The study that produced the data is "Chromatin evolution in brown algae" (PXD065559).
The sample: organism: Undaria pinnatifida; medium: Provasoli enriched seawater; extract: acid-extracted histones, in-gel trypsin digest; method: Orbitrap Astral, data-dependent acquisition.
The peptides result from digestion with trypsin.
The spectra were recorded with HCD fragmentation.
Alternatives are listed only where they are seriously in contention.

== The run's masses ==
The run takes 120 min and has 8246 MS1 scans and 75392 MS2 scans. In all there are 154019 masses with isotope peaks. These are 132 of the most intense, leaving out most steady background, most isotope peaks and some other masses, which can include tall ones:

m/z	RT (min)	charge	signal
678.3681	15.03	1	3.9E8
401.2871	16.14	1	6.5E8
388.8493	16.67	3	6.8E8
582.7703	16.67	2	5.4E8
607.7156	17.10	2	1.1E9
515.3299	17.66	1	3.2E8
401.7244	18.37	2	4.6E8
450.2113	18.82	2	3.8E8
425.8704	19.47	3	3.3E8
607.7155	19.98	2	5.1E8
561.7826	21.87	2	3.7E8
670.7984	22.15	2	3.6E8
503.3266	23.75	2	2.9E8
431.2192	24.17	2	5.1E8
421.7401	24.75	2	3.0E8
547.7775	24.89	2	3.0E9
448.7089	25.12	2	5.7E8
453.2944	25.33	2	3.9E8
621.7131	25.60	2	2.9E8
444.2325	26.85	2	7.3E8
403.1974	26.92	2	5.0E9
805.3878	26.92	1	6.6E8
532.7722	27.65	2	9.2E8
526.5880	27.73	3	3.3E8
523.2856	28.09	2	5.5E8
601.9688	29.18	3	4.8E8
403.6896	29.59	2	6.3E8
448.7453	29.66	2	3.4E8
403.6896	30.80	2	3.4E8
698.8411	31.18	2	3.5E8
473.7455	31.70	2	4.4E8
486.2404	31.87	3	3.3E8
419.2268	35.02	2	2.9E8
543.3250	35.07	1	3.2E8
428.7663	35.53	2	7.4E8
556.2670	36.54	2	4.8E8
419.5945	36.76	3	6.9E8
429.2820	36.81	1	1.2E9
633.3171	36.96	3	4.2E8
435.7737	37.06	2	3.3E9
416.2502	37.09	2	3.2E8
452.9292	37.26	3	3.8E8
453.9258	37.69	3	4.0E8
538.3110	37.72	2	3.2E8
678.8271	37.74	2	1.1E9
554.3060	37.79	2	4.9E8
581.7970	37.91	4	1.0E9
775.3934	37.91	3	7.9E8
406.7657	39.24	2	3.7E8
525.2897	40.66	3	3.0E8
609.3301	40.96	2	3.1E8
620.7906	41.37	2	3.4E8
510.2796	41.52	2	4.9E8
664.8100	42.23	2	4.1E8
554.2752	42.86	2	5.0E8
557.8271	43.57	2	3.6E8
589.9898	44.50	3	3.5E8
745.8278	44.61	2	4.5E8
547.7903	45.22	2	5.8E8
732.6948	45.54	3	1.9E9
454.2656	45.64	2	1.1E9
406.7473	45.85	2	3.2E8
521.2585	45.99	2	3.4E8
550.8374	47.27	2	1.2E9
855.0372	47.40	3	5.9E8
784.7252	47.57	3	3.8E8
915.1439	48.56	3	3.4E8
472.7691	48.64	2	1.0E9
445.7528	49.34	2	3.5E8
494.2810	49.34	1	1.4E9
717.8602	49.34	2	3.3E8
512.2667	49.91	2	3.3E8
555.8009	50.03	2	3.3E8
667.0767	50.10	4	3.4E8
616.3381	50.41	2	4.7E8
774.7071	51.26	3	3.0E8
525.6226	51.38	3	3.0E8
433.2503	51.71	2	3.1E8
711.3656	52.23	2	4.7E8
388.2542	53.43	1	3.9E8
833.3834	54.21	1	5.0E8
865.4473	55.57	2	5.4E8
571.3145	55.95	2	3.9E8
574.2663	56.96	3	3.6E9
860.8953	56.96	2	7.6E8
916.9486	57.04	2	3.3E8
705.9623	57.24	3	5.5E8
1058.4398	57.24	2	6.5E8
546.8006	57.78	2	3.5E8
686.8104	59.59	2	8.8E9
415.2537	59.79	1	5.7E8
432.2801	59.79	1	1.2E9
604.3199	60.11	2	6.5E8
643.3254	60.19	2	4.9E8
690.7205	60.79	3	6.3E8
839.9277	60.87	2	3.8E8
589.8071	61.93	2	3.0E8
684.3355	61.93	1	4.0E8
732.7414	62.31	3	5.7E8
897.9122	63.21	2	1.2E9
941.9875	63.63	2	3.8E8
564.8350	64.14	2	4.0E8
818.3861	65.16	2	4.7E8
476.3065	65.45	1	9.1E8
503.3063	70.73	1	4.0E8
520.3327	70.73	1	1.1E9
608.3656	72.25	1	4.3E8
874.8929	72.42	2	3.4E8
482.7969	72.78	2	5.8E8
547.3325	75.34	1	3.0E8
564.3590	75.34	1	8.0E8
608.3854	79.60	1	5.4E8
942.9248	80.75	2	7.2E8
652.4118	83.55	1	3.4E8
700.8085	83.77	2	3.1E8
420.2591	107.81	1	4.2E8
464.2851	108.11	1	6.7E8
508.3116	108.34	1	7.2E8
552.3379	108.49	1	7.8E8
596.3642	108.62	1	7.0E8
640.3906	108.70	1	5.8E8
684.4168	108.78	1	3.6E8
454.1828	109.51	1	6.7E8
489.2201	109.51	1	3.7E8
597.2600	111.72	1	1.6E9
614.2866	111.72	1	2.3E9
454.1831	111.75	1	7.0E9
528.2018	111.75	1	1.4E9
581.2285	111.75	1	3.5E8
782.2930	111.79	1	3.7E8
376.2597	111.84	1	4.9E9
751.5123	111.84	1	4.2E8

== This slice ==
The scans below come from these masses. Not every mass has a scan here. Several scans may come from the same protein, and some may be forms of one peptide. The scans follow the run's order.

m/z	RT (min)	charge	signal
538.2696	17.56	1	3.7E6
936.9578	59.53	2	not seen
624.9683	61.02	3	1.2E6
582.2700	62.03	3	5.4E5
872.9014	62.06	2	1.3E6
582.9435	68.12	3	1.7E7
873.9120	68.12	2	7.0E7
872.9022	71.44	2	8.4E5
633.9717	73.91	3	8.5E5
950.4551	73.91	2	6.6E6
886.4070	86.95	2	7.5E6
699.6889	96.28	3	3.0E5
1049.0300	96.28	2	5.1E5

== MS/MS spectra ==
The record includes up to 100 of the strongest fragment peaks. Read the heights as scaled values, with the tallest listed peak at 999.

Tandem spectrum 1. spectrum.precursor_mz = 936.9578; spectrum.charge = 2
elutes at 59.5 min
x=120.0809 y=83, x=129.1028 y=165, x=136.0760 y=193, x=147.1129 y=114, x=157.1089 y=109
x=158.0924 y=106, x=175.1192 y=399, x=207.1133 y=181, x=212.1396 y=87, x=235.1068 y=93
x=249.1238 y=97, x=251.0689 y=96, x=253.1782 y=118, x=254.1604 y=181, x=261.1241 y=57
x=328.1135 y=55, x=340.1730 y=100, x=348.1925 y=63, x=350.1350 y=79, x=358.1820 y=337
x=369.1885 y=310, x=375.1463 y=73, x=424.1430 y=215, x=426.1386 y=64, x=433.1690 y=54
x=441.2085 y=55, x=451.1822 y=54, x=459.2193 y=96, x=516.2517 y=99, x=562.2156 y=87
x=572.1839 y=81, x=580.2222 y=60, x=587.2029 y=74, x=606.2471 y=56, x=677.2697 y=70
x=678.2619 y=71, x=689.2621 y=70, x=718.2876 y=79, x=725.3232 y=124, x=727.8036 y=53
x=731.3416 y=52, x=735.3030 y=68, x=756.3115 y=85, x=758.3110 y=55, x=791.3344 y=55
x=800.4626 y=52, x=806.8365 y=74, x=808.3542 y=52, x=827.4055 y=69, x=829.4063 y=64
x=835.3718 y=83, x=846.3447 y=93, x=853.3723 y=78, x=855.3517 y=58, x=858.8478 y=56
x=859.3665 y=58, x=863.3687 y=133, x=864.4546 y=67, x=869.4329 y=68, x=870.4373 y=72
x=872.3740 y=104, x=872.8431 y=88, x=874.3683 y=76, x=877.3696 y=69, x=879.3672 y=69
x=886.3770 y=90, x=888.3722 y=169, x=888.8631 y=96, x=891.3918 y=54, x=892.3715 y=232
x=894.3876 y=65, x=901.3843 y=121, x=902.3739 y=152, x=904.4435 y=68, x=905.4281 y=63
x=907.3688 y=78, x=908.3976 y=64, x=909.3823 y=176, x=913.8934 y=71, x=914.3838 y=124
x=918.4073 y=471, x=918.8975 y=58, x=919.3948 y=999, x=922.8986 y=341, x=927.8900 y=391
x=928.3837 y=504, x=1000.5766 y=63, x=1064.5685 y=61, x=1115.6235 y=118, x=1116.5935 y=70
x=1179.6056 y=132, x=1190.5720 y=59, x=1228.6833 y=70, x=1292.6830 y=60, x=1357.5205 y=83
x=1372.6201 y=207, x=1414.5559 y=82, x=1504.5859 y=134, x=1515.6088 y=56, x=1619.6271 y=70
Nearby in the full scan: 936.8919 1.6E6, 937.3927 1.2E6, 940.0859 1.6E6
Call: SFDTEIDSLSNQIM(ox)KK isolated at M+1
Confidence: highly likely
From: ATP synthase CF0 subunit B (atpG, A0A6B7ILF6, Scytosiphon promiscuus)
Fragment assignments: 207.1133 is a2, 129.1028 is y1-H2O, 1179.6056 is y10, 147.1129 is y1, 235.1068 is b2, 562.2156 is b5-H2O, 120.0809 is immonium F, 350.1350 is b3, 1228.6833 is y11-CH4SO, 877.3696 is b8-H2O, 864.4546 is y7, 1000.5766 is y9-CH4SO, 1064.5685 is y9, 1292.6830 is y11, 580.2222 is b5, 433.1690 is b4-H2O, 451.1822 is b4, 800.4626 is y7-CH4SO

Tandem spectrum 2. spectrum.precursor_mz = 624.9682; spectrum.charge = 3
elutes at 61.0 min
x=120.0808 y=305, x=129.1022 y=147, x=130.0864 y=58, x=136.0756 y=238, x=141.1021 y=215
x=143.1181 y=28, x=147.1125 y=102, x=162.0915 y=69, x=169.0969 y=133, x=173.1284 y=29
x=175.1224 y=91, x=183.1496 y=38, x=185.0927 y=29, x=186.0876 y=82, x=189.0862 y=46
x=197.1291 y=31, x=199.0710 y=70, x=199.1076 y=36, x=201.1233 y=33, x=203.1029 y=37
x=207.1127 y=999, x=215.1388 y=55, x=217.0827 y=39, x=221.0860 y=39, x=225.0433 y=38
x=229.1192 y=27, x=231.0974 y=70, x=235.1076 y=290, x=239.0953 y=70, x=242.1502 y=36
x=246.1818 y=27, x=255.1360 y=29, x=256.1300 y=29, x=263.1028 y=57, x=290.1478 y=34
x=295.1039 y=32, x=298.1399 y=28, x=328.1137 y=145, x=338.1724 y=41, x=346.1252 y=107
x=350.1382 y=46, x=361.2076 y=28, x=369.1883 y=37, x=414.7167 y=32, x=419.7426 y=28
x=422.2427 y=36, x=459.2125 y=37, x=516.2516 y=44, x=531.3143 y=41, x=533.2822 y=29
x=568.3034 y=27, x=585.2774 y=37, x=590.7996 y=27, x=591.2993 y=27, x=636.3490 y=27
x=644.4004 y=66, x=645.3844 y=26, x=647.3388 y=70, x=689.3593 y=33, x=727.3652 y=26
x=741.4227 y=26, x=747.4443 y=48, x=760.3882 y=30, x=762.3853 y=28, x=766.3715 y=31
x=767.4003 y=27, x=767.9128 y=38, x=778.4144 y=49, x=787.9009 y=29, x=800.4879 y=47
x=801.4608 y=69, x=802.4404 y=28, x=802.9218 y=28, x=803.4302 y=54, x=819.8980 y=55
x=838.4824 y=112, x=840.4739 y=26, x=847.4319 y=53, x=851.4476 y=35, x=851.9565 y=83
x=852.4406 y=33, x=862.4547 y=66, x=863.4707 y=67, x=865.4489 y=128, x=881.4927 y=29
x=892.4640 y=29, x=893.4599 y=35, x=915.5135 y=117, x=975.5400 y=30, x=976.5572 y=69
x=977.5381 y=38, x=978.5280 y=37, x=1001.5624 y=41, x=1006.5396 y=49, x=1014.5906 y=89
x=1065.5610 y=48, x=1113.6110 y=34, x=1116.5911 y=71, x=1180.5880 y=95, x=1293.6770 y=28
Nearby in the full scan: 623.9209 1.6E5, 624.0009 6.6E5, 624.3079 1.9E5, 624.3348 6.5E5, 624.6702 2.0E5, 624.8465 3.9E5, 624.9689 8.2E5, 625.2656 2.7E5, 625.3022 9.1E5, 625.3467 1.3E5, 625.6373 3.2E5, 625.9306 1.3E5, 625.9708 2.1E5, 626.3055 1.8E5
Call: SFDTEIDSLSN(deam)QIM(ox)KK
Confidence: more likely than not
Runners-up: SFDTEIDSLSNQ(deam)IM(ox)KK, less likely
From: ATP synthase CF0 subunit B (atpG, A0A6B7ILF6, Scytosiphon promiscuus)
Fragment assignments, assuming the first: 207.1127 is a2, 120.0808 is immonium F, 235.1076 is b2, 129.1022 is y1-H2O, 328.1137 is DTE-H2O internal, 865.4489 is y7, 346.1252 is DTE internal, 147.1125 is y1, 1180.5880 is y10, 1116.5911 is y10-CH4SO, 647.3388 is y11++, 130.0864 is y1-NH3, 819.8980 is y14++, 847.4319 is y7-H2O, 778.4144 is y6, 1065.5610 is y9, 350.1382 is b3, 1001.5624 is y9-CH4SO, 978.5280 is y8, 422.2427 is y3, 533.2822 is y9++, 787.9009 is y14-CH4SO++, 762.3853 is y13++, 1293.6770 is y11, 591.2993 is y10++ 13C, 590.7996 is y10++

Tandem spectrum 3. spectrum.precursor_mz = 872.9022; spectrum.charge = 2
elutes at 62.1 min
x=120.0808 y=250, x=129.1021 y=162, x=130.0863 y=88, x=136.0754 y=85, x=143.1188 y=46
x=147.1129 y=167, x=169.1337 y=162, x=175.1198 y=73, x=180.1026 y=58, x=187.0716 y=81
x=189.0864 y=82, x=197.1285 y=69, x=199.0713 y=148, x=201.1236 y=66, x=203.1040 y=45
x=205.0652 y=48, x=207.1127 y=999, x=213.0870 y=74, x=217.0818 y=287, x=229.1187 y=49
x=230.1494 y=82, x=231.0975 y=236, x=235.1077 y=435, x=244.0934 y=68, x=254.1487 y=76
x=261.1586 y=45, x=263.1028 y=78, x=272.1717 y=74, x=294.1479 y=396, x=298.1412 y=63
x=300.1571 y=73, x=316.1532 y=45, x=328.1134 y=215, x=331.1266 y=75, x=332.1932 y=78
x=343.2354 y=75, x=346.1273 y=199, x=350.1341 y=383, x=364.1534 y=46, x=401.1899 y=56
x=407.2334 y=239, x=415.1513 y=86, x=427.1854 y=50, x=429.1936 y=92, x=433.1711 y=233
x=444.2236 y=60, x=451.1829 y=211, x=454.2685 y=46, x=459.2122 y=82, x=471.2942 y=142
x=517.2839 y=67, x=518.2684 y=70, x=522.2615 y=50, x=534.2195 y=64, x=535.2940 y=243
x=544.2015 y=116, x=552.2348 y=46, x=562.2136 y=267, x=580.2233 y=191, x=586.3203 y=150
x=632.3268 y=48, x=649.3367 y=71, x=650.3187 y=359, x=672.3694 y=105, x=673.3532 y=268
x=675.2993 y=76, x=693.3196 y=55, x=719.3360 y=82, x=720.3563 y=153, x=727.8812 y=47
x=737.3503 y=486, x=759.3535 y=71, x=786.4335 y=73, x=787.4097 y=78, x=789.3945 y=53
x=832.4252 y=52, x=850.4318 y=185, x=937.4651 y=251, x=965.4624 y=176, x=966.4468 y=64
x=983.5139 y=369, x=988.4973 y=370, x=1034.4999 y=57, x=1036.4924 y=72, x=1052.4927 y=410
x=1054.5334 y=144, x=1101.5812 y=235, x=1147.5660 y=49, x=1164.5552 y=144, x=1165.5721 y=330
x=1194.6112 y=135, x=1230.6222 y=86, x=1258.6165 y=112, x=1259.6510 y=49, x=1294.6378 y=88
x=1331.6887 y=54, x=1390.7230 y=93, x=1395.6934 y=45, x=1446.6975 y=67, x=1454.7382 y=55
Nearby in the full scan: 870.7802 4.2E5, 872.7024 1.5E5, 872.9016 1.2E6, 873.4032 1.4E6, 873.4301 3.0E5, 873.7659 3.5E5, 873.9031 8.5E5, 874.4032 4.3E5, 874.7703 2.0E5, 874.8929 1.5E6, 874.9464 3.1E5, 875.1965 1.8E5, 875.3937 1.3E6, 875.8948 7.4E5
Call: SFDTEIDSLSN(deam)QIM(ox)K
Confidence: almost certain
From: ATP synthase CF0 subunit B (atpG, A0A6B7ILF6, Scytosiphon promiscuus)
Fragment assignments: 207.1127 is a2, 737.3503 is y6, 235.1077 is b2, 1052.4927 is y9, 294.1479 is y2, 350.1341 is b3, 988.4973 is y9-CH4SO, 650.3187 is y5, 1165.5721 is y10, 217.0818 is DT internal, 673.3532 is y6-CH4SO, 562.2136 is b5-H2O, 937.4651 is y8, 120.0808 is immonium F, 535.2940 is y4, 407.2334 is y3, 231.0975 is TE internal, 1101.5812 is y10-CH4SO, 433.1711 is b4-H2O, 328.1134 is DTE-H2O internal, 451.1829 is b4, 346.1273 is DTE internal, 580.2233 is b5, 850.4318 is y7, 147.1129 is y1, 129.1021 is y1-H2O, 586.3203 is y5-CH4SO, 199.0713 is DT-H2O internal, 471.2942 is y4-CH4SO, 130.0863 is y1-NH3, 1294.6378 is y11, 1230.6222 is y11-CH4SO, 189.0864 is DT-CO internal, 719.3360 is y6-H2O, 459.2122 is DTEI internal, 230.1494 is y2-CH4SO, 263.1028 is FD internal, 675.2993 is b6-H2O, 343.2354 is y3-CH4SO, 331.1266 is SN(deam)Q internal, 213.0870 is TE-H2O internal, 786.4335 is y7-CH4SO, 518.2684 is y4-NH3, 244.0934 is N(deam)Q internal, 517.2839 is y4-H2O, 1446.6975 is y13-CH4SO, 201.1236 is SL internal, 298.1412 is IDS-H2O internal, 693.3196 is b6, 832.4252 is y7-H2O, 1147.5660 is y10-H2O, 229.1187 is ID internal, 364.1534 is FDT internal, 203.1040 is TE-CO internal, 316.1532 is IDS internal

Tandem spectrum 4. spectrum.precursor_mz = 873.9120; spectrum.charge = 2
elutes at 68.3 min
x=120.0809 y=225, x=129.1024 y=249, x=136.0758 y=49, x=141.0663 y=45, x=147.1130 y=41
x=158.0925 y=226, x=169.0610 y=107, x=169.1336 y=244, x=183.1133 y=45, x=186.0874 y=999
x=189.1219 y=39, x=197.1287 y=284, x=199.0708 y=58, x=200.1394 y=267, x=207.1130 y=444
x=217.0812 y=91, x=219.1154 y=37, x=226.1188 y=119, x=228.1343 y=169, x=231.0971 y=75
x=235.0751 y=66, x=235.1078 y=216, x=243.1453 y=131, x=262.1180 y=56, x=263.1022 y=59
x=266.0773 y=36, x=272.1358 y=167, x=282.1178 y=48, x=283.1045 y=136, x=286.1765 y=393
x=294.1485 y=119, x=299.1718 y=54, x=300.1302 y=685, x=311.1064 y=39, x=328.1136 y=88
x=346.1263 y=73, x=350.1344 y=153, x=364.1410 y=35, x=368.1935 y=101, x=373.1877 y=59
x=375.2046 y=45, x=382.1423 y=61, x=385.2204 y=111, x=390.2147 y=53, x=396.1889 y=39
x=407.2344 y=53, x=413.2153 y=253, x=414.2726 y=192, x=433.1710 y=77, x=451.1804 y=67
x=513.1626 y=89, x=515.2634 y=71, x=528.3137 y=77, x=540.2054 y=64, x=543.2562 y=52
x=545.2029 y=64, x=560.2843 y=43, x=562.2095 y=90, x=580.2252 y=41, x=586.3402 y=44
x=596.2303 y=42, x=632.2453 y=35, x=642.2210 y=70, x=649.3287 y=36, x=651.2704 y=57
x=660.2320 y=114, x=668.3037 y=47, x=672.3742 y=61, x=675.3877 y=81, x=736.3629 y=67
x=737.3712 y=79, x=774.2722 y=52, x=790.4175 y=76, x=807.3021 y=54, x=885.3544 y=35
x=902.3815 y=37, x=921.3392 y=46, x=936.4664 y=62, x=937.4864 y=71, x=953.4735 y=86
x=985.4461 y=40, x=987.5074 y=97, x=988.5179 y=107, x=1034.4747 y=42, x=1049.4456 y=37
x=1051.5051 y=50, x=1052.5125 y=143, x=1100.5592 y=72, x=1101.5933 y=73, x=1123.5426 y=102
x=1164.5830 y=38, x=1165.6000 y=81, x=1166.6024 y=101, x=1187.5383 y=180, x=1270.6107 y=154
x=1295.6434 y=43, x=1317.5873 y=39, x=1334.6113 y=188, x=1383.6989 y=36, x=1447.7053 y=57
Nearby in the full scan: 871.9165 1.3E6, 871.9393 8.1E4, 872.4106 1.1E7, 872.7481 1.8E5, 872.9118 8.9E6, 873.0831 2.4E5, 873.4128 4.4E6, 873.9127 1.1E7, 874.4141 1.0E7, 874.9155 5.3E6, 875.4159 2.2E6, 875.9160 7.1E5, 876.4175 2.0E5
Call: SFDTEIDSLSNQIM(ox)K isolated at M+3
Confidence: almost certain
From: ATP synthase CF0 subunit B (atpG, A0A6B7ILF6, Scytosiphon promiscuus)
Fragment assignments: 207.1130 is a2, 129.1024 is y1-H2O, 120.0809 is immonium F, 235.1078 is b2, 350.1344 is b3, 1052.5125 is y9 13C, 294.1485 is y2, 988.5179 is y9-CH4SO 13C, 987.5074 is y9-CH4SO, 562.2095 is b5-H2O, 737.3712 is y6 13C, 433.1710 is b4-H2O, 736.3629 is y6, 451.1804 is b4, 936.4664 is y8, 407.2344 is y3, 1051.5051 is y9, 1034.4747 is y9-NH3, 580.2252 is b5, 147.1130 is y1, 1164.5830 is y10, 649.3287 is y5

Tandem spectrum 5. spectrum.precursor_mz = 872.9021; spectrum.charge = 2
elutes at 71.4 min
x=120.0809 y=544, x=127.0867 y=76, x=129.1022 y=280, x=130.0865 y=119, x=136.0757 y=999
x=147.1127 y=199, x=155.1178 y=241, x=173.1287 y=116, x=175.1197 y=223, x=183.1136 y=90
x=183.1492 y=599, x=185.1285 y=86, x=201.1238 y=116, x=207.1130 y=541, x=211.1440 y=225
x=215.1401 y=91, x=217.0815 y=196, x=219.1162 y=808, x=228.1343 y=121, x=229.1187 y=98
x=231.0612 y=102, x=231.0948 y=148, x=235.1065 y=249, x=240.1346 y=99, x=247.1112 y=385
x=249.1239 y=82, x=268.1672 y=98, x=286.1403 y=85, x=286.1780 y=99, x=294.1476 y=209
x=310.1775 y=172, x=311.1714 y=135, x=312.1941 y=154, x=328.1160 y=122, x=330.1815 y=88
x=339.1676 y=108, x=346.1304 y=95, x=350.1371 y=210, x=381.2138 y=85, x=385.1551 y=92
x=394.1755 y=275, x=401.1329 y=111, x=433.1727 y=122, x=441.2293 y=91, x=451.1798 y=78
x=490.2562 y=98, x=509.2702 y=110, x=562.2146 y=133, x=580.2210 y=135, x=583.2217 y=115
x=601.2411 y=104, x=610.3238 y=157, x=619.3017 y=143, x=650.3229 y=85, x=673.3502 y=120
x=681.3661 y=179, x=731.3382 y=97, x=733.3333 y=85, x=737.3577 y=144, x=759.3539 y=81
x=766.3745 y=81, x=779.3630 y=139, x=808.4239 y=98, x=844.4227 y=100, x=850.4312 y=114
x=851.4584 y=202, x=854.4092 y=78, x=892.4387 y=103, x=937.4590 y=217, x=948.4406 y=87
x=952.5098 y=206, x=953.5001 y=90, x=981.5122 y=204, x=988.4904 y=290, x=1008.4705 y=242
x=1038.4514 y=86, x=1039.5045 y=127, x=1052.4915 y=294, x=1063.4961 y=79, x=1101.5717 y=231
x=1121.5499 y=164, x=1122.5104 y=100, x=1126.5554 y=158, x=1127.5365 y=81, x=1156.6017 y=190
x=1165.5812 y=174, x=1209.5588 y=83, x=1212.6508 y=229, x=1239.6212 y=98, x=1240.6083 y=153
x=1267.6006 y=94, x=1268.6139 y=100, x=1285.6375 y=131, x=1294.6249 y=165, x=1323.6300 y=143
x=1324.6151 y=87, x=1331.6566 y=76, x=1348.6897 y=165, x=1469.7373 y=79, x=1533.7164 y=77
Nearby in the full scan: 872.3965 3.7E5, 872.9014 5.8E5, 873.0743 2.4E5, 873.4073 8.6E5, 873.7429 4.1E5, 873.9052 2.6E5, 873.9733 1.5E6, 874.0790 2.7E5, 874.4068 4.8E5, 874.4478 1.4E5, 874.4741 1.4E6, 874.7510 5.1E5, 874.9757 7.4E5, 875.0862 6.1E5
Same precursor as scan 3, but 9 min later. The peaks in common include that scan's y2, y5, y6, y7, y8, y9, y10 and y11.
Call: SFDTEIDSLSN(deam)QIM(ox)K
Confidence: about even
Runners-up: SFDTEIDSLSNQ(deam)IM(ox)K, about even
From: ATP synthase CF0 subunit B (atpG, A0A6B7ILF6, Scytosiphon promiscuus)
Fragment assignments, assuming the first: 120.0809 is immonium F, 207.1130 is a2, 1052.4915 is y9, 988.4904 is y9-CH4SO, 129.1022 is y1-H2O, 235.1065 is b2, 1008.4705 is b9, 1101.5717 is y10-CH4SO, 937.4590 is y8, 350.1371 is b3, 294.1476 is y2, 147.1127 is y1, 1165.5812 is y10, 1294.6249 is y11, 737.3577 is y6, 580.2210 is b5, 562.2146 is b5-H2O, 433.1727 is b4-H2O, 673.3502 is y6-CH4SO, 130.0865 is y1-NH3, 850.4312 is y7, 650.3229 is y5, 451.1798 is b4

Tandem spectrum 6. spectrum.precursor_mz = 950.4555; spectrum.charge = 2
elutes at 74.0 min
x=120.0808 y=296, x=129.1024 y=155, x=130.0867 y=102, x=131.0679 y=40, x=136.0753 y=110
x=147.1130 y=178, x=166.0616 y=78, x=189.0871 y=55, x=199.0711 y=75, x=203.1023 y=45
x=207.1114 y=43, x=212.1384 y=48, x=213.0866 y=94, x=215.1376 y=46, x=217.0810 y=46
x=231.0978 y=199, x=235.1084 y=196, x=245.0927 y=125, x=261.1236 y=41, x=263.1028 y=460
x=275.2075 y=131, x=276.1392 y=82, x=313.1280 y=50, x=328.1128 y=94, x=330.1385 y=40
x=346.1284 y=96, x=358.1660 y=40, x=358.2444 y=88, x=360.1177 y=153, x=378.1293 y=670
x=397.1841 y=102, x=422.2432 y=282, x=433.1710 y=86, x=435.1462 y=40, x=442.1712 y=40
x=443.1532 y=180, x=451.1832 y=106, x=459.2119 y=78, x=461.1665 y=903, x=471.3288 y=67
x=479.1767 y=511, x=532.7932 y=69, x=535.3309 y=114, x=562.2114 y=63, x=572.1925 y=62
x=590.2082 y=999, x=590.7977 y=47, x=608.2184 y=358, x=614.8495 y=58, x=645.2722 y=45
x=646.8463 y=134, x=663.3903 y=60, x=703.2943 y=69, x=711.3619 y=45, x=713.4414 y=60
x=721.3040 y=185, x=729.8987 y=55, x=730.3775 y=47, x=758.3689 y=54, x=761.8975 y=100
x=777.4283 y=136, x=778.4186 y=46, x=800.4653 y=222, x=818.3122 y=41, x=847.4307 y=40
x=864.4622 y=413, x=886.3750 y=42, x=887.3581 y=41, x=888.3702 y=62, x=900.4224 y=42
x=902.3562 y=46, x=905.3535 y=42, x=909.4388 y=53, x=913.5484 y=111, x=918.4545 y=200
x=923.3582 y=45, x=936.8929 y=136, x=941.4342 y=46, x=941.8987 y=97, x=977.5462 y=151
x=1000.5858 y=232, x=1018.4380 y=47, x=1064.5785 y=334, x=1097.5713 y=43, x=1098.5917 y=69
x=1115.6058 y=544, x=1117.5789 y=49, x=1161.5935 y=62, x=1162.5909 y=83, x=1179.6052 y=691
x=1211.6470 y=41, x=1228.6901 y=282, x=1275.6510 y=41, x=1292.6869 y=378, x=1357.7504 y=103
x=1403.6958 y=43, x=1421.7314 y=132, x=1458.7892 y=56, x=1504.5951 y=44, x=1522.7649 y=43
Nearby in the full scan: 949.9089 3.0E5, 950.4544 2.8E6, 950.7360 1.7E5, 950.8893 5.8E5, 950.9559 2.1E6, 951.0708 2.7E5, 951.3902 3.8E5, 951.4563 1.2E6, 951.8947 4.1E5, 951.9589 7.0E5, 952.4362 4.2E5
Call: (fo)-SFDTEIDSLSNQIM(ox)KK
Confidence: highly likely
From: ATP synthase CF0 subunit B (atpG, A0A6B7ILF6, Scytosiphon promiscuus)
Fragment assignments: 590.2082 is b5-H2O, 461.1665 is b4-H2O, 1179.6052 is y10, 378.1293 is b3, 1115.6058 is y10-CH4SO, 479.1767 is b4, 263.1028 is b2, 864.4622 is y7, 1292.6869 is y11, 608.2184 is b5, 1064.5785 is y9, 120.0808 is immonium F, 1228.6901 is y11-CH4SO, 422.2432 is y3, 800.4653 is y7-CH4SO, 918.4545 is p-CH4SO++, 231.0978 is TE internal, 235.1084 is a2, 721.3040 is b6, 147.1130 is y1, 129.1024 is y1-H2O, 360.1177 is b3-H2O, 977.5462 is y8, 777.4283 is y6, 646.8463 is y11++, 1421.7314 is y12, 275.2075 is y2, 245.0927 is b2-H2O, 535.3309 is y4, 913.5484 is y8-CH4SO, 451.1832 is a4, 130.0867 is y1-NH3, 761.8975 is y13++, 213.0866 is TE-H2O internal, 358.2444 is y3-CH4SO, 1162.5909 is y10-H2O 13C, 276.1392 is M(ox)K internal, 459.2119 is DTEI internal, 199.0711 is DT-H2O internal, 532.7932 is y9++, 703.2943 is b6-H2O, 471.3288 is y4-CH4SO, 1161.5935 is y10-H2O, 663.3903 is y5, 614.8495 is y11-CH4SO++, 1458.7892 is y13-CH4SO, 189.0871 is DT-CO internal, 729.8987 is y13-CH4SO++, 1018.4380 is b9-H2O, 217.0810 is DT internal, 711.3619 is y12++, 203.1023 is TE-CO internal, 923.3582 is b8, 1522.7649 is y13, 905.3535 is b8-H2O, 1275.6510 is y11-NH3, 330.1385 is SNQ internal, 847.4307 is y7-NH3

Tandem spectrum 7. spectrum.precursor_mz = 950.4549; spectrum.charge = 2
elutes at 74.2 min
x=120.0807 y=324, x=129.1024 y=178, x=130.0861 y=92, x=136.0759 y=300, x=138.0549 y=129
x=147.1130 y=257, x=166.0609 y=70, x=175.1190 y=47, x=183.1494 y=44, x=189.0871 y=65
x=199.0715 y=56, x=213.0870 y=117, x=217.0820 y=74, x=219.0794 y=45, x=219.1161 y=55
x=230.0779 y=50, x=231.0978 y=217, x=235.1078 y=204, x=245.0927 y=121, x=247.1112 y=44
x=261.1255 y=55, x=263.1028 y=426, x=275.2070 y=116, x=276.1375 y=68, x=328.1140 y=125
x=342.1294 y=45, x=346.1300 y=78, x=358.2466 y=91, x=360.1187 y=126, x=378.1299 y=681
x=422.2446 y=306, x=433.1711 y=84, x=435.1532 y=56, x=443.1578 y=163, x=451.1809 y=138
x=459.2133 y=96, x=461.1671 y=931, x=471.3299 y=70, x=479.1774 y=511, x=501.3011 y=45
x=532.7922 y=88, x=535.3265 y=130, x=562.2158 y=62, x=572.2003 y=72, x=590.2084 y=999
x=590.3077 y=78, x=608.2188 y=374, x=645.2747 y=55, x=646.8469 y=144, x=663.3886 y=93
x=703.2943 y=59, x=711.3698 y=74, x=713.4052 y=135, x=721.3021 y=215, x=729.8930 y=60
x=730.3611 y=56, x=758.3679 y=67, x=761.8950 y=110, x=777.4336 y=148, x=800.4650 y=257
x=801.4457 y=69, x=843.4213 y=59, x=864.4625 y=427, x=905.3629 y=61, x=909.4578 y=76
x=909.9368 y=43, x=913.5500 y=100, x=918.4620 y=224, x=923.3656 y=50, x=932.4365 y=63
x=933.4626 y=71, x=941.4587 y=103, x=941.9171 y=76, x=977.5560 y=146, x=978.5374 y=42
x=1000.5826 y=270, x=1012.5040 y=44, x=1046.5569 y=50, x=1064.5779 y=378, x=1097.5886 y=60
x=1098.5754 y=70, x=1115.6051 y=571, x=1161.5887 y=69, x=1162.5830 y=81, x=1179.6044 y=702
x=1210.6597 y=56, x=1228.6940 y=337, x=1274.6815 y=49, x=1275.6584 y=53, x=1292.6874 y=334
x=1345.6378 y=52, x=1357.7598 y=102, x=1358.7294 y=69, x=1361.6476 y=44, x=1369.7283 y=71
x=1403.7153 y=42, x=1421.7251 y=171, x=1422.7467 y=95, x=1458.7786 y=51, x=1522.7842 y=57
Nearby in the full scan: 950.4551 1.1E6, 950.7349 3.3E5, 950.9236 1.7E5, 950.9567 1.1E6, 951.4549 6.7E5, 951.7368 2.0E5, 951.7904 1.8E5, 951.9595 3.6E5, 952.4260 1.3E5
Same precursor as scan 6 and at about the same time. The peaks in common include scan 6's y9++, y10, y11, y11++, y12, y12++, y13 and y13++.
Call: (fo)-SFDTEIDSLSNQIM(ox)KK
Confidence: highly likely
From: ATP synthase CF0 subunit B (atpG, A0A6B7ILF6, Scytosiphon promiscuus)
Fragment assignments: 590.2084 is b5-H2O, 461.1671 is b4-H2O, 1179.6044 is y10, 378.1299 is b3, 1115.6051 is y10-CH4SO, 479.1774 is b4, 864.4625 is y7, 263.1028 is b2, 1064.5779 is y9, 608.2188 is b5, 1228.6940 is y11-CH4SO, 1292.6874 is y11, 120.0807 is immonium F, 422.2446 is y3, 1000.5826 is y9-CH4SO, 147.1130 is y1, 800.4650 is y7-CH4SO, 918.4620 is p-CH4SO++, 231.0978 is TE internal, 721.3021 is b6, 235.1078 is a2, 129.1024 is y1-H2O, 1421.7251 is y12, 777.4336 is y6, 977.5560 is y8, 646.8469 is y11++, 451.1809 is a4, 535.3265 is y4, 360.1187 is b3-H2O, 245.0927 is b2-H2O, 213.0870 is TE-H2O internal, 275.2070 is y2, 761.8950 is y13++, 941.4587 is p-H2O++, 913.5500 is y8-CH4SO, 663.3886 is y5, 130.0861 is y1-NH3, 358.2466 is y3-CH4SO, 532.7922 is y9++, 1162.5830 is y10-NH3, 590.3077 is y10++, 711.3698 is y12++, 217.0820 is DT internal, 471.3299 is y4-CH4SO, 1161.5887 is y10-H2O, 276.1375 is M(ox)K internal, 189.0871 is DT-CO internal, 905.3629 is b8-H2O, 729.8930 is y13-CH4SO++, 703.2943 is b6-H2O, 1522.7842 is y13, 199.0715 is DT-H2O internal, 261.1255 is IM(ox) internal, 1275.6584 is y11-NH3, 1458.7786 is y13-CH4SO, 1046.5569 is y9-H2O, 923.3656 is b8, 1274.6815 is y11-H2O, 1403.7153 is y12-H2O

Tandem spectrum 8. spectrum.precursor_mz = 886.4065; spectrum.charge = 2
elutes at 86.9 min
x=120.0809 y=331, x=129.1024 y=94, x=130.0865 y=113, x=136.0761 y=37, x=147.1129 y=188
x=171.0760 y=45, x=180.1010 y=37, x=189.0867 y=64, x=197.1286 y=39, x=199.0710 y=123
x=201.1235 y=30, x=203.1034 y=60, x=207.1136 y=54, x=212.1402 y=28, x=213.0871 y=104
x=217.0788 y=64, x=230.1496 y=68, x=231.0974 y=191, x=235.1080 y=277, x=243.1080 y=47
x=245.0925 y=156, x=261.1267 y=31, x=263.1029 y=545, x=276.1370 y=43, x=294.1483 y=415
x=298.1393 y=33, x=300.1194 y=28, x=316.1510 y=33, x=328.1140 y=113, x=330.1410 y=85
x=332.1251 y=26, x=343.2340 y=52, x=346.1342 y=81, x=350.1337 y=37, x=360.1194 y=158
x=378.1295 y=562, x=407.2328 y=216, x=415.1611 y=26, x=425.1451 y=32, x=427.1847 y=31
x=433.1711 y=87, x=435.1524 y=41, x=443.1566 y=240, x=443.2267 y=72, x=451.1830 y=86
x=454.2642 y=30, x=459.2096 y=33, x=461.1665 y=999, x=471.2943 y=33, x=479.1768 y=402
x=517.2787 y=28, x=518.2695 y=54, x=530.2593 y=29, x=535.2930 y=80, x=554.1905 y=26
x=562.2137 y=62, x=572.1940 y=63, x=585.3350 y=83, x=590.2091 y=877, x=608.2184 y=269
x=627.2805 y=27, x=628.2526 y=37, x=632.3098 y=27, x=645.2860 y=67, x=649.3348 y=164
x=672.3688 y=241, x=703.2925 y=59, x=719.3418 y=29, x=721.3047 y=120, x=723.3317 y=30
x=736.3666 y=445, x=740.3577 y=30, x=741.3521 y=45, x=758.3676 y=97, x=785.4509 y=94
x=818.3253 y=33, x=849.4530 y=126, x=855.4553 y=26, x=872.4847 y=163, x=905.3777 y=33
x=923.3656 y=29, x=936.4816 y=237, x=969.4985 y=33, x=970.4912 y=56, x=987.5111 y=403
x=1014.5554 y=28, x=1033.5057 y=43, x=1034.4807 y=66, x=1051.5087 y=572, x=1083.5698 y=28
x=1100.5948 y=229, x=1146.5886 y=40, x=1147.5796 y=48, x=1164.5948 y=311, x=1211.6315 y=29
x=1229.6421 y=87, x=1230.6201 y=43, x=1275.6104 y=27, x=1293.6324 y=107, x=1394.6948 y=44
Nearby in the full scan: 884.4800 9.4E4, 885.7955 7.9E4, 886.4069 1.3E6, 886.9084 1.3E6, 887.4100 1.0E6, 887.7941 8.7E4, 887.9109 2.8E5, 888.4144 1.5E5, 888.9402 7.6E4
Compared with scan 7, this peptide measures about 128.10 Da lighter. Recurring here: scan 7's b2, b3, b4, b5, b6, b8 and y1. Moved by the same mass: scan 7's y3 to 294.1483 (y2 here), y4 to 407.2328 (y3 here), y5 to 535.2930 (y4 here), y6 to 649.3348 (y5 here), y7 to 736.3666 (y6 here).
Call: (fo)-SFDTEIDSLSNQIM(ox)K
Confidence: highly likely
From: ATP synthase CF0 subunit B (atpG, A0A6B7ILF6, Scytosiphon promiscuus)
Fragment assignments: 461.1665 is b4-H2O, 590.2091 is b5-H2O, 1051.5087 is y9, 378.1295 is b3, 263.1029 is b2, 736.3666 is y6, 294.1483 is y2, 987.5111 is y9-CH4SO, 479.1768 is b4, 120.0809 is immonium F, 1164.5948 is y10, 235.1080 is a2, 608.2184 is b5, 672.3688 is y6-CH4SO, 936.4816 is y8, 1100.5948 is y10-CH4SO, 407.2328 is y3, 231.0974 is TE internal, 147.1129 is y1, 649.3348 is y5, 872.4847 is y8-CH4SO, 360.1194 is b3-H2O, 245.0925 is b2-H2O, 849.4530 is y7, 721.3047 is b6, 130.0865 is y1-NH3, 1293.6324 is y11, 213.0871 is TE-H2O internal, 129.1024 is y1-H2O, 785.4509 is y7-CH4SO, 1229.6421 is y11-CH4SO, 451.1830 is a4, 330.1410 is SNQ internal, 585.3350 is y5-CH4SO, 535.2930 is y4, 443.2267 is LSNQ internal, 230.1496 is y2-CH4SO, 1034.4807 is y9-NH3, 203.1034 is TE-CO internal, 703.2925 is b6-H2O, 518.2695 is y4-NH3, 343.2340 is y3-CH4SO, 243.1080 is NQ internal, 1394.6948 is y12, 276.1370 is y2-H2O, 1033.5057 is y9-H2O, 1146.5886 is y10-H2O, 350.1337 is a3, 298.1393 is IDS-H2O internal, 316.1510 is IDS internal, 471.2943 is y4-CH4SO, 818.3253 is b7-H2O, 459.2096 is DTEI internal, 261.1267 is IM(ox) internal, 201.1235 is SL internal, 719.3418 is y6-NH3, 923.3656 is b8, 517.2787 is y4-H2O, 632.3098 is y5-NH3

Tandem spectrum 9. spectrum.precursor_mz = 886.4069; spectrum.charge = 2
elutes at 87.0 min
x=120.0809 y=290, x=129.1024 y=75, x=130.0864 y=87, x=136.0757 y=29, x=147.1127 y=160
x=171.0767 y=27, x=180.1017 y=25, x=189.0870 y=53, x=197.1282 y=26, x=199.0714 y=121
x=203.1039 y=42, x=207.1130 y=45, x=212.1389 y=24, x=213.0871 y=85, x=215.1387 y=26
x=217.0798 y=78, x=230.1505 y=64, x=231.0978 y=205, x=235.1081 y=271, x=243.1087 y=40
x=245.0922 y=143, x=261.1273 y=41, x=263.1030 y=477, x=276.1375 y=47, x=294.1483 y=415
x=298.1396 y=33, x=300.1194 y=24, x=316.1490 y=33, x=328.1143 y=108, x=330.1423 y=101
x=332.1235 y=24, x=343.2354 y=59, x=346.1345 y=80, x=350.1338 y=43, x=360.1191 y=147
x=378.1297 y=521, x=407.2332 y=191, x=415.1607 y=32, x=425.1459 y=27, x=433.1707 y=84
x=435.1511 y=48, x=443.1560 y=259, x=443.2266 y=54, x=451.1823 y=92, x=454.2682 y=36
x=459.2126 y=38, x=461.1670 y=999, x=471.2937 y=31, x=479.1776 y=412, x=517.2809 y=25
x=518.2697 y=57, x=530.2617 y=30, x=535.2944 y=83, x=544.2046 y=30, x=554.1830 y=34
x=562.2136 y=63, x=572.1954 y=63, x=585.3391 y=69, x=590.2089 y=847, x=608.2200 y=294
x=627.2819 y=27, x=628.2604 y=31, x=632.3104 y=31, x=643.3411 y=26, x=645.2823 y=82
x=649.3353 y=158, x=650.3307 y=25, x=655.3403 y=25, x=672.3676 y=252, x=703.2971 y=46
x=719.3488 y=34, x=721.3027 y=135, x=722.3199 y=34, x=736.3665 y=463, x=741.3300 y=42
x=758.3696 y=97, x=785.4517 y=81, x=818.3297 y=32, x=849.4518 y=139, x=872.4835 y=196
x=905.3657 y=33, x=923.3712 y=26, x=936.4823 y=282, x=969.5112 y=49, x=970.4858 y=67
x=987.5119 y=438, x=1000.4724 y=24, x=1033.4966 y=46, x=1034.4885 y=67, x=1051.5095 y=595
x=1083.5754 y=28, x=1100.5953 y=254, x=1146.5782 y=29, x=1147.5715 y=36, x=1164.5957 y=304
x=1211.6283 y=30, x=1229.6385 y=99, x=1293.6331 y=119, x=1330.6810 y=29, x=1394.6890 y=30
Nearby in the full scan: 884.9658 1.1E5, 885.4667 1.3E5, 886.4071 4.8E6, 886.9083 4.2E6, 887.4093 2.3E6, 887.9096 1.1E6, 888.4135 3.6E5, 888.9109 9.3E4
The same precursor as scan 8 and at about the same time. Shared peaks include scan 8's y5, y6, y7, y8, y9, y10, y11 and y12.
Call: (fo)-SFDTEIDSLSNQIM(ox)K
Confidence: highly likely
From: ATP synthase CF0 subunit B (atpG, A0A6B7ILF6, Scytosiphon promiscuus)
Fragment assignments: 461.1670 is b4-H2O, 590.2089 is b5-H2O, 1051.5095 is y9, 378.1297 is b3, 263.1030 is b2, 736.3665 is y6, 987.5119 is y9-CH4SO, 294.1483 is y2, 479.1776 is b4, 1164.5957 is y10, 608.2200 is b5, 120.0809 is immonium F, 936.4823 is y8, 235.1081 is a2, 1100.5953 is y10-CH4SO, 672.3676 is y6-CH4SO, 231.0978 is TE internal, 872.4835 is y8-CH4SO, 407.2332 is y3, 147.1127 is y1, 649.3353 is y5, 360.1191 is b3-H2O, 245.0922 is b2-H2O, 849.4518 is y7, 721.3027 is b6, 1293.6331 is y11, 330.1423 is SNQ internal, 1229.6385 is y11-CH4SO, 451.1823 is a4, 130.0864 is y1-NH3, 213.0871 is TE-H2O internal, 535.2944 is y4, 785.4517 is y7-CH4SO, 129.1024 is y1-H2O, 585.3391 is y5-CH4SO, 1034.4885 is y9-NH3, 230.1505 is y2-CH4SO, 343.2354 is y3-CH4SO, 518.2697 is y4-NH3, 443.2266 is LSNQ internal, 276.1375 is y2-H2O, 703.2971 is b6-H2O, 1033.4966 is y9-H2O, 350.1338 is a3, 203.1039 is TE-CO internal, 261.1273 is IM(ox) internal, 243.1087 is NQ internal, 459.2126 is DTEI internal, 1147.5715 is y10-NH3, 316.1490 is IDS internal, 298.1396 is IDS-H2O internal, 632.3104 is y5-NH3, 471.2937 is y4-CH4SO, 1394.6890 is y12, 1146.5782 is y10-H2O, 1330.6810 is y12-CH4SO, 923.3712 is b8, 517.2809 is y4-H2O

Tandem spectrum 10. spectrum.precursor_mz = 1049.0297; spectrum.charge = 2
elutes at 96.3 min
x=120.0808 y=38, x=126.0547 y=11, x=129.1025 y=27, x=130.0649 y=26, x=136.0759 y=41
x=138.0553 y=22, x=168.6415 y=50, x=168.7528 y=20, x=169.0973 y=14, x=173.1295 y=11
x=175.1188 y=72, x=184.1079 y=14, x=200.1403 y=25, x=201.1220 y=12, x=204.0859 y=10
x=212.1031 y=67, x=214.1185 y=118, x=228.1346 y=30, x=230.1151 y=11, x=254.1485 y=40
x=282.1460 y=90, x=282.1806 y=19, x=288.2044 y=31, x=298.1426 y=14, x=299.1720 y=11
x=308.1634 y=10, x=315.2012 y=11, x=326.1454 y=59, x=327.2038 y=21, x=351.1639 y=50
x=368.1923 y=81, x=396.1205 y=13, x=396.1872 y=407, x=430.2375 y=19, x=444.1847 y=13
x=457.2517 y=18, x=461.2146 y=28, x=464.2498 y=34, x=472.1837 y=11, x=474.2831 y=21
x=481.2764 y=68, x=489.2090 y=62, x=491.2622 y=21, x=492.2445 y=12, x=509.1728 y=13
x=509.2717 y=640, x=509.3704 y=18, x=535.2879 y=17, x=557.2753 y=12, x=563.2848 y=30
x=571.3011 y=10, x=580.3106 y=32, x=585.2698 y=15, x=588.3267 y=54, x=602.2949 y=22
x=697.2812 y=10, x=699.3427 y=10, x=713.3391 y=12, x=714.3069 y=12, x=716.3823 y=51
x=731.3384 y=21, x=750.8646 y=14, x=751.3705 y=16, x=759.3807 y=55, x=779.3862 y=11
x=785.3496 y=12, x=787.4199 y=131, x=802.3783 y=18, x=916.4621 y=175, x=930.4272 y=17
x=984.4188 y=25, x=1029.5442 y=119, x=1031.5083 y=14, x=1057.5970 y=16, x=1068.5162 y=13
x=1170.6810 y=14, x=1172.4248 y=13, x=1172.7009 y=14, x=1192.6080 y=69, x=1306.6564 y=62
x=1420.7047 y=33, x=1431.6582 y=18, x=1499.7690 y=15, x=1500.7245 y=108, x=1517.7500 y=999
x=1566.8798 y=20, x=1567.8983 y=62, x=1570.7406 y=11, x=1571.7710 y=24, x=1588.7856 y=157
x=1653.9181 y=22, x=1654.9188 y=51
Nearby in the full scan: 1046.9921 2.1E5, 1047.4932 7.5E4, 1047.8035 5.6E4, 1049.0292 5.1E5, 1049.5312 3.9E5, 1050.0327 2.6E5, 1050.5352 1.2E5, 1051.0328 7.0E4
Call: (pyro)-QAVNLAPNNYIEAQNWLR
Confidence: almost certain
From: Photosystem I assembly protein Ycf3 (ycf3, A0A6B7IIZ5, Scytosiphon promiscuus)
Fragment assignments: 1517.7500 is y12, 509.2717 is b5, 396.1872 is b4, 916.4621 is y7, 1588.7856 is y13, 787.4199 is y6, 1029.5442 is y8, 214.1185 is VN internal, 1500.7245 is y12-NH3, 282.1460 is b3, 368.1923 is a4, 175.1188 is y1, 1192.6080 is y9, 481.2764 is a5, 212.1031 is PN internal, 1306.6564 is y10, 489.2090 is PNNY internal, 326.1454 is PNN internal, 759.3807 is y12++, 588.3267 is y4, 716.3823 is y5, 136.0759 is immonium Y, 254.1485 is a3, 1420.7047 is y11, 580.3106 is b6, 288.2044 is y2, 228.1346 is NL internal, 563.2848 is b6-NH3, 200.1403 is NL-CO internal, 1571.7710 is y13-NH3, 602.2949 is PNNYI internal, 731.3384 is PNNYIE internal, 474.2831 is y3, 327.2038 is VNL internal, 491.2622 is b5-H2O, 282.1806 is LAP internal, 457.2517 is y3-NH3, 751.3705 is y12-NH3++ 13C, 750.8646 is y12-NH3++, 184.1079 is PN-CO internal, 169.0973 is AP internal, 1068.5162 is b10, 492.2445 is b5-NH3, 299.1720 is NLA internal, 571.3011 is y4-NH3

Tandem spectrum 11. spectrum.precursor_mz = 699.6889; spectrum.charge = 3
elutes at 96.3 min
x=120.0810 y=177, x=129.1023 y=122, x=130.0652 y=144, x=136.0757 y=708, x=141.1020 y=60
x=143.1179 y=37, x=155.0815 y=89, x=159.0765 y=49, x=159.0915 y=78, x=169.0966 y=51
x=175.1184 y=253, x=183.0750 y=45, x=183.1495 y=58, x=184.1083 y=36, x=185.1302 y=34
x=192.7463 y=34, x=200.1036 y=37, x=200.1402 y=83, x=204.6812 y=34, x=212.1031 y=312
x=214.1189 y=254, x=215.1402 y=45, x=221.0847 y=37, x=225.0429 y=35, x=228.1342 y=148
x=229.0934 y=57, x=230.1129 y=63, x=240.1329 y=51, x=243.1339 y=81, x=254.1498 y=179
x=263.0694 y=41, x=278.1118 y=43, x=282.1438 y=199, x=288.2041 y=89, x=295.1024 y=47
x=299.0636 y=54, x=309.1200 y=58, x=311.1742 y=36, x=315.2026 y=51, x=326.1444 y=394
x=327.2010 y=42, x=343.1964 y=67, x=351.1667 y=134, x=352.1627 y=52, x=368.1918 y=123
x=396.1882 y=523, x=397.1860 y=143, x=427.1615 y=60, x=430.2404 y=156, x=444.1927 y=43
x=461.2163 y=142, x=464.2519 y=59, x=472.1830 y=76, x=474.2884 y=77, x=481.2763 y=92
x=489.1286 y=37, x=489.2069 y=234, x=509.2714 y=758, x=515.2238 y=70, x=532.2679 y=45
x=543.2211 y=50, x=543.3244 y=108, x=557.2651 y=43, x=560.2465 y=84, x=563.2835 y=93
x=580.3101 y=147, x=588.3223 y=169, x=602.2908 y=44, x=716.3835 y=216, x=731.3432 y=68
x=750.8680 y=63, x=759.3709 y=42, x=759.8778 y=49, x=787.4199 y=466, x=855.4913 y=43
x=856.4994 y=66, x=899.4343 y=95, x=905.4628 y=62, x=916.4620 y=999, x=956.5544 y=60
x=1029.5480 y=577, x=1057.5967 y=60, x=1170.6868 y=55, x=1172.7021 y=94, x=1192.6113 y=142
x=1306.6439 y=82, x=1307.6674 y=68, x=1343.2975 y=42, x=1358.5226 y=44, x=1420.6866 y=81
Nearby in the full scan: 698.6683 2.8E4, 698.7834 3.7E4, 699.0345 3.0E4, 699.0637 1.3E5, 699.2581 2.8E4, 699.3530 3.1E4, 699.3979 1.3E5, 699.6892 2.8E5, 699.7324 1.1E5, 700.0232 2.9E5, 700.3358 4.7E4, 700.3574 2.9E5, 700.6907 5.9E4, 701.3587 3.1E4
The same neutral mass as scan 10, at another charge and at about the same time. Recurring here: scan 10's y5, y6, y7, y8, y9, y10, y11 and y12++.
Call: (pyro)-QAVNLAPNNYIEAQNWLR
Confidence: almost certain
From: Photosystem I assembly protein Ycf3 (ycf3, A0A6B7IIZ5, Scytosiphon promiscuus)
Fragment assignments: 916.4620 is y7, 509.2714 is b5, 136.0757 is immonium Y, 1029.5480 is y8, 396.1882 is b4, 787.4199 is y6, 326.1444 is PNN internal, 212.1031 is PN internal, 214.1189 is VN internal, 175.1184 is y1, 489.2069 is PNNY internal, 716.3835 is y5, 282.1438 is b3, 254.1498 is a3, 588.3223 is y4, 228.1342 is NL internal, 580.3101 is b6, 1192.6113 is y9, 368.1918 is a4, 899.4343 is y7-NH3, 563.2835 is b6-NH3, 481.2763 is a5, 155.0815 is a2, 288.2041 is y2, 200.1402 is NL-CO internal, 1306.6439 is y10, 243.1339 is IE internal, 1420.6866 is y11, 159.0915 is immonium W, 474.2884 is y3, 750.8680 is y12-NH3++, 905.4628 is b9, 141.1020 is AP-CO internal, 229.0934 is NN internal, 169.0966 is AP internal, 759.8778 is y12++ 13C, 183.0750 is b2, 215.1402 is IE-CO internal, 602.2908 is PNNYI internal, 278.1118 is NY internal, 327.2010 is VNL internal, 759.3709 is y12++, 200.1036 is AQ internal, 184.1083 is PN-CO internal, 185.1302 is LA internal

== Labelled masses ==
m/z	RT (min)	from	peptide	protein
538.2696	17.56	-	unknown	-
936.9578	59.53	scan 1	SFDTEIDSLSNQIM(ox)KK isolated at M+1	atpG
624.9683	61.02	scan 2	SFDTEIDSLSN(deam)QIM(ox)KK (site uncertain)	atpG
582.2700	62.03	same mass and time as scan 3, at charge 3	SFDTEIDSLSN(deam)QIM(ox)K	atpG
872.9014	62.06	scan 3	SFDTEIDSLSN(deam)QIM(ox)K	atpG
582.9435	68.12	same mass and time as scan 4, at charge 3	SFDTEIDSLSNQIM(ox)K isolated at M+3	atpG
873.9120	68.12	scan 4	SFDTEIDSLSNQIM(ox)K isolated at M+3	atpG
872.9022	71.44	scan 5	SFDTEIDSLSN(deam)QIM(ox)K (site uncertain)	atpG
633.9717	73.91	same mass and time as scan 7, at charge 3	(fo)-SFDTEIDSLSNQIM(ox)KK	atpG
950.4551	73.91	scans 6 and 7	(fo)-SFDTEIDSLSNQIM(ox)KK	atpG
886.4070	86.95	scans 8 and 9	(fo)-SFDTEIDSLSNQIM(ox)K	atpG
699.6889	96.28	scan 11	(pyro)-QAVNLAPNNYIEAQNWLR	ycf3
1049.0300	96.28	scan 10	(pyro)-QAVNLAPNNYIEAQNWLR	ycf3

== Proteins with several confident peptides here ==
- Scans 1, 2, 3, 4, 5, 6, 7, 8 and 9: 2 peptides of ATP synthase CF0 subunit B (atpG, A0A6B7ILF6, Scytosiphon promiscuus). These scans cover residues 138-153 of its 157 residues.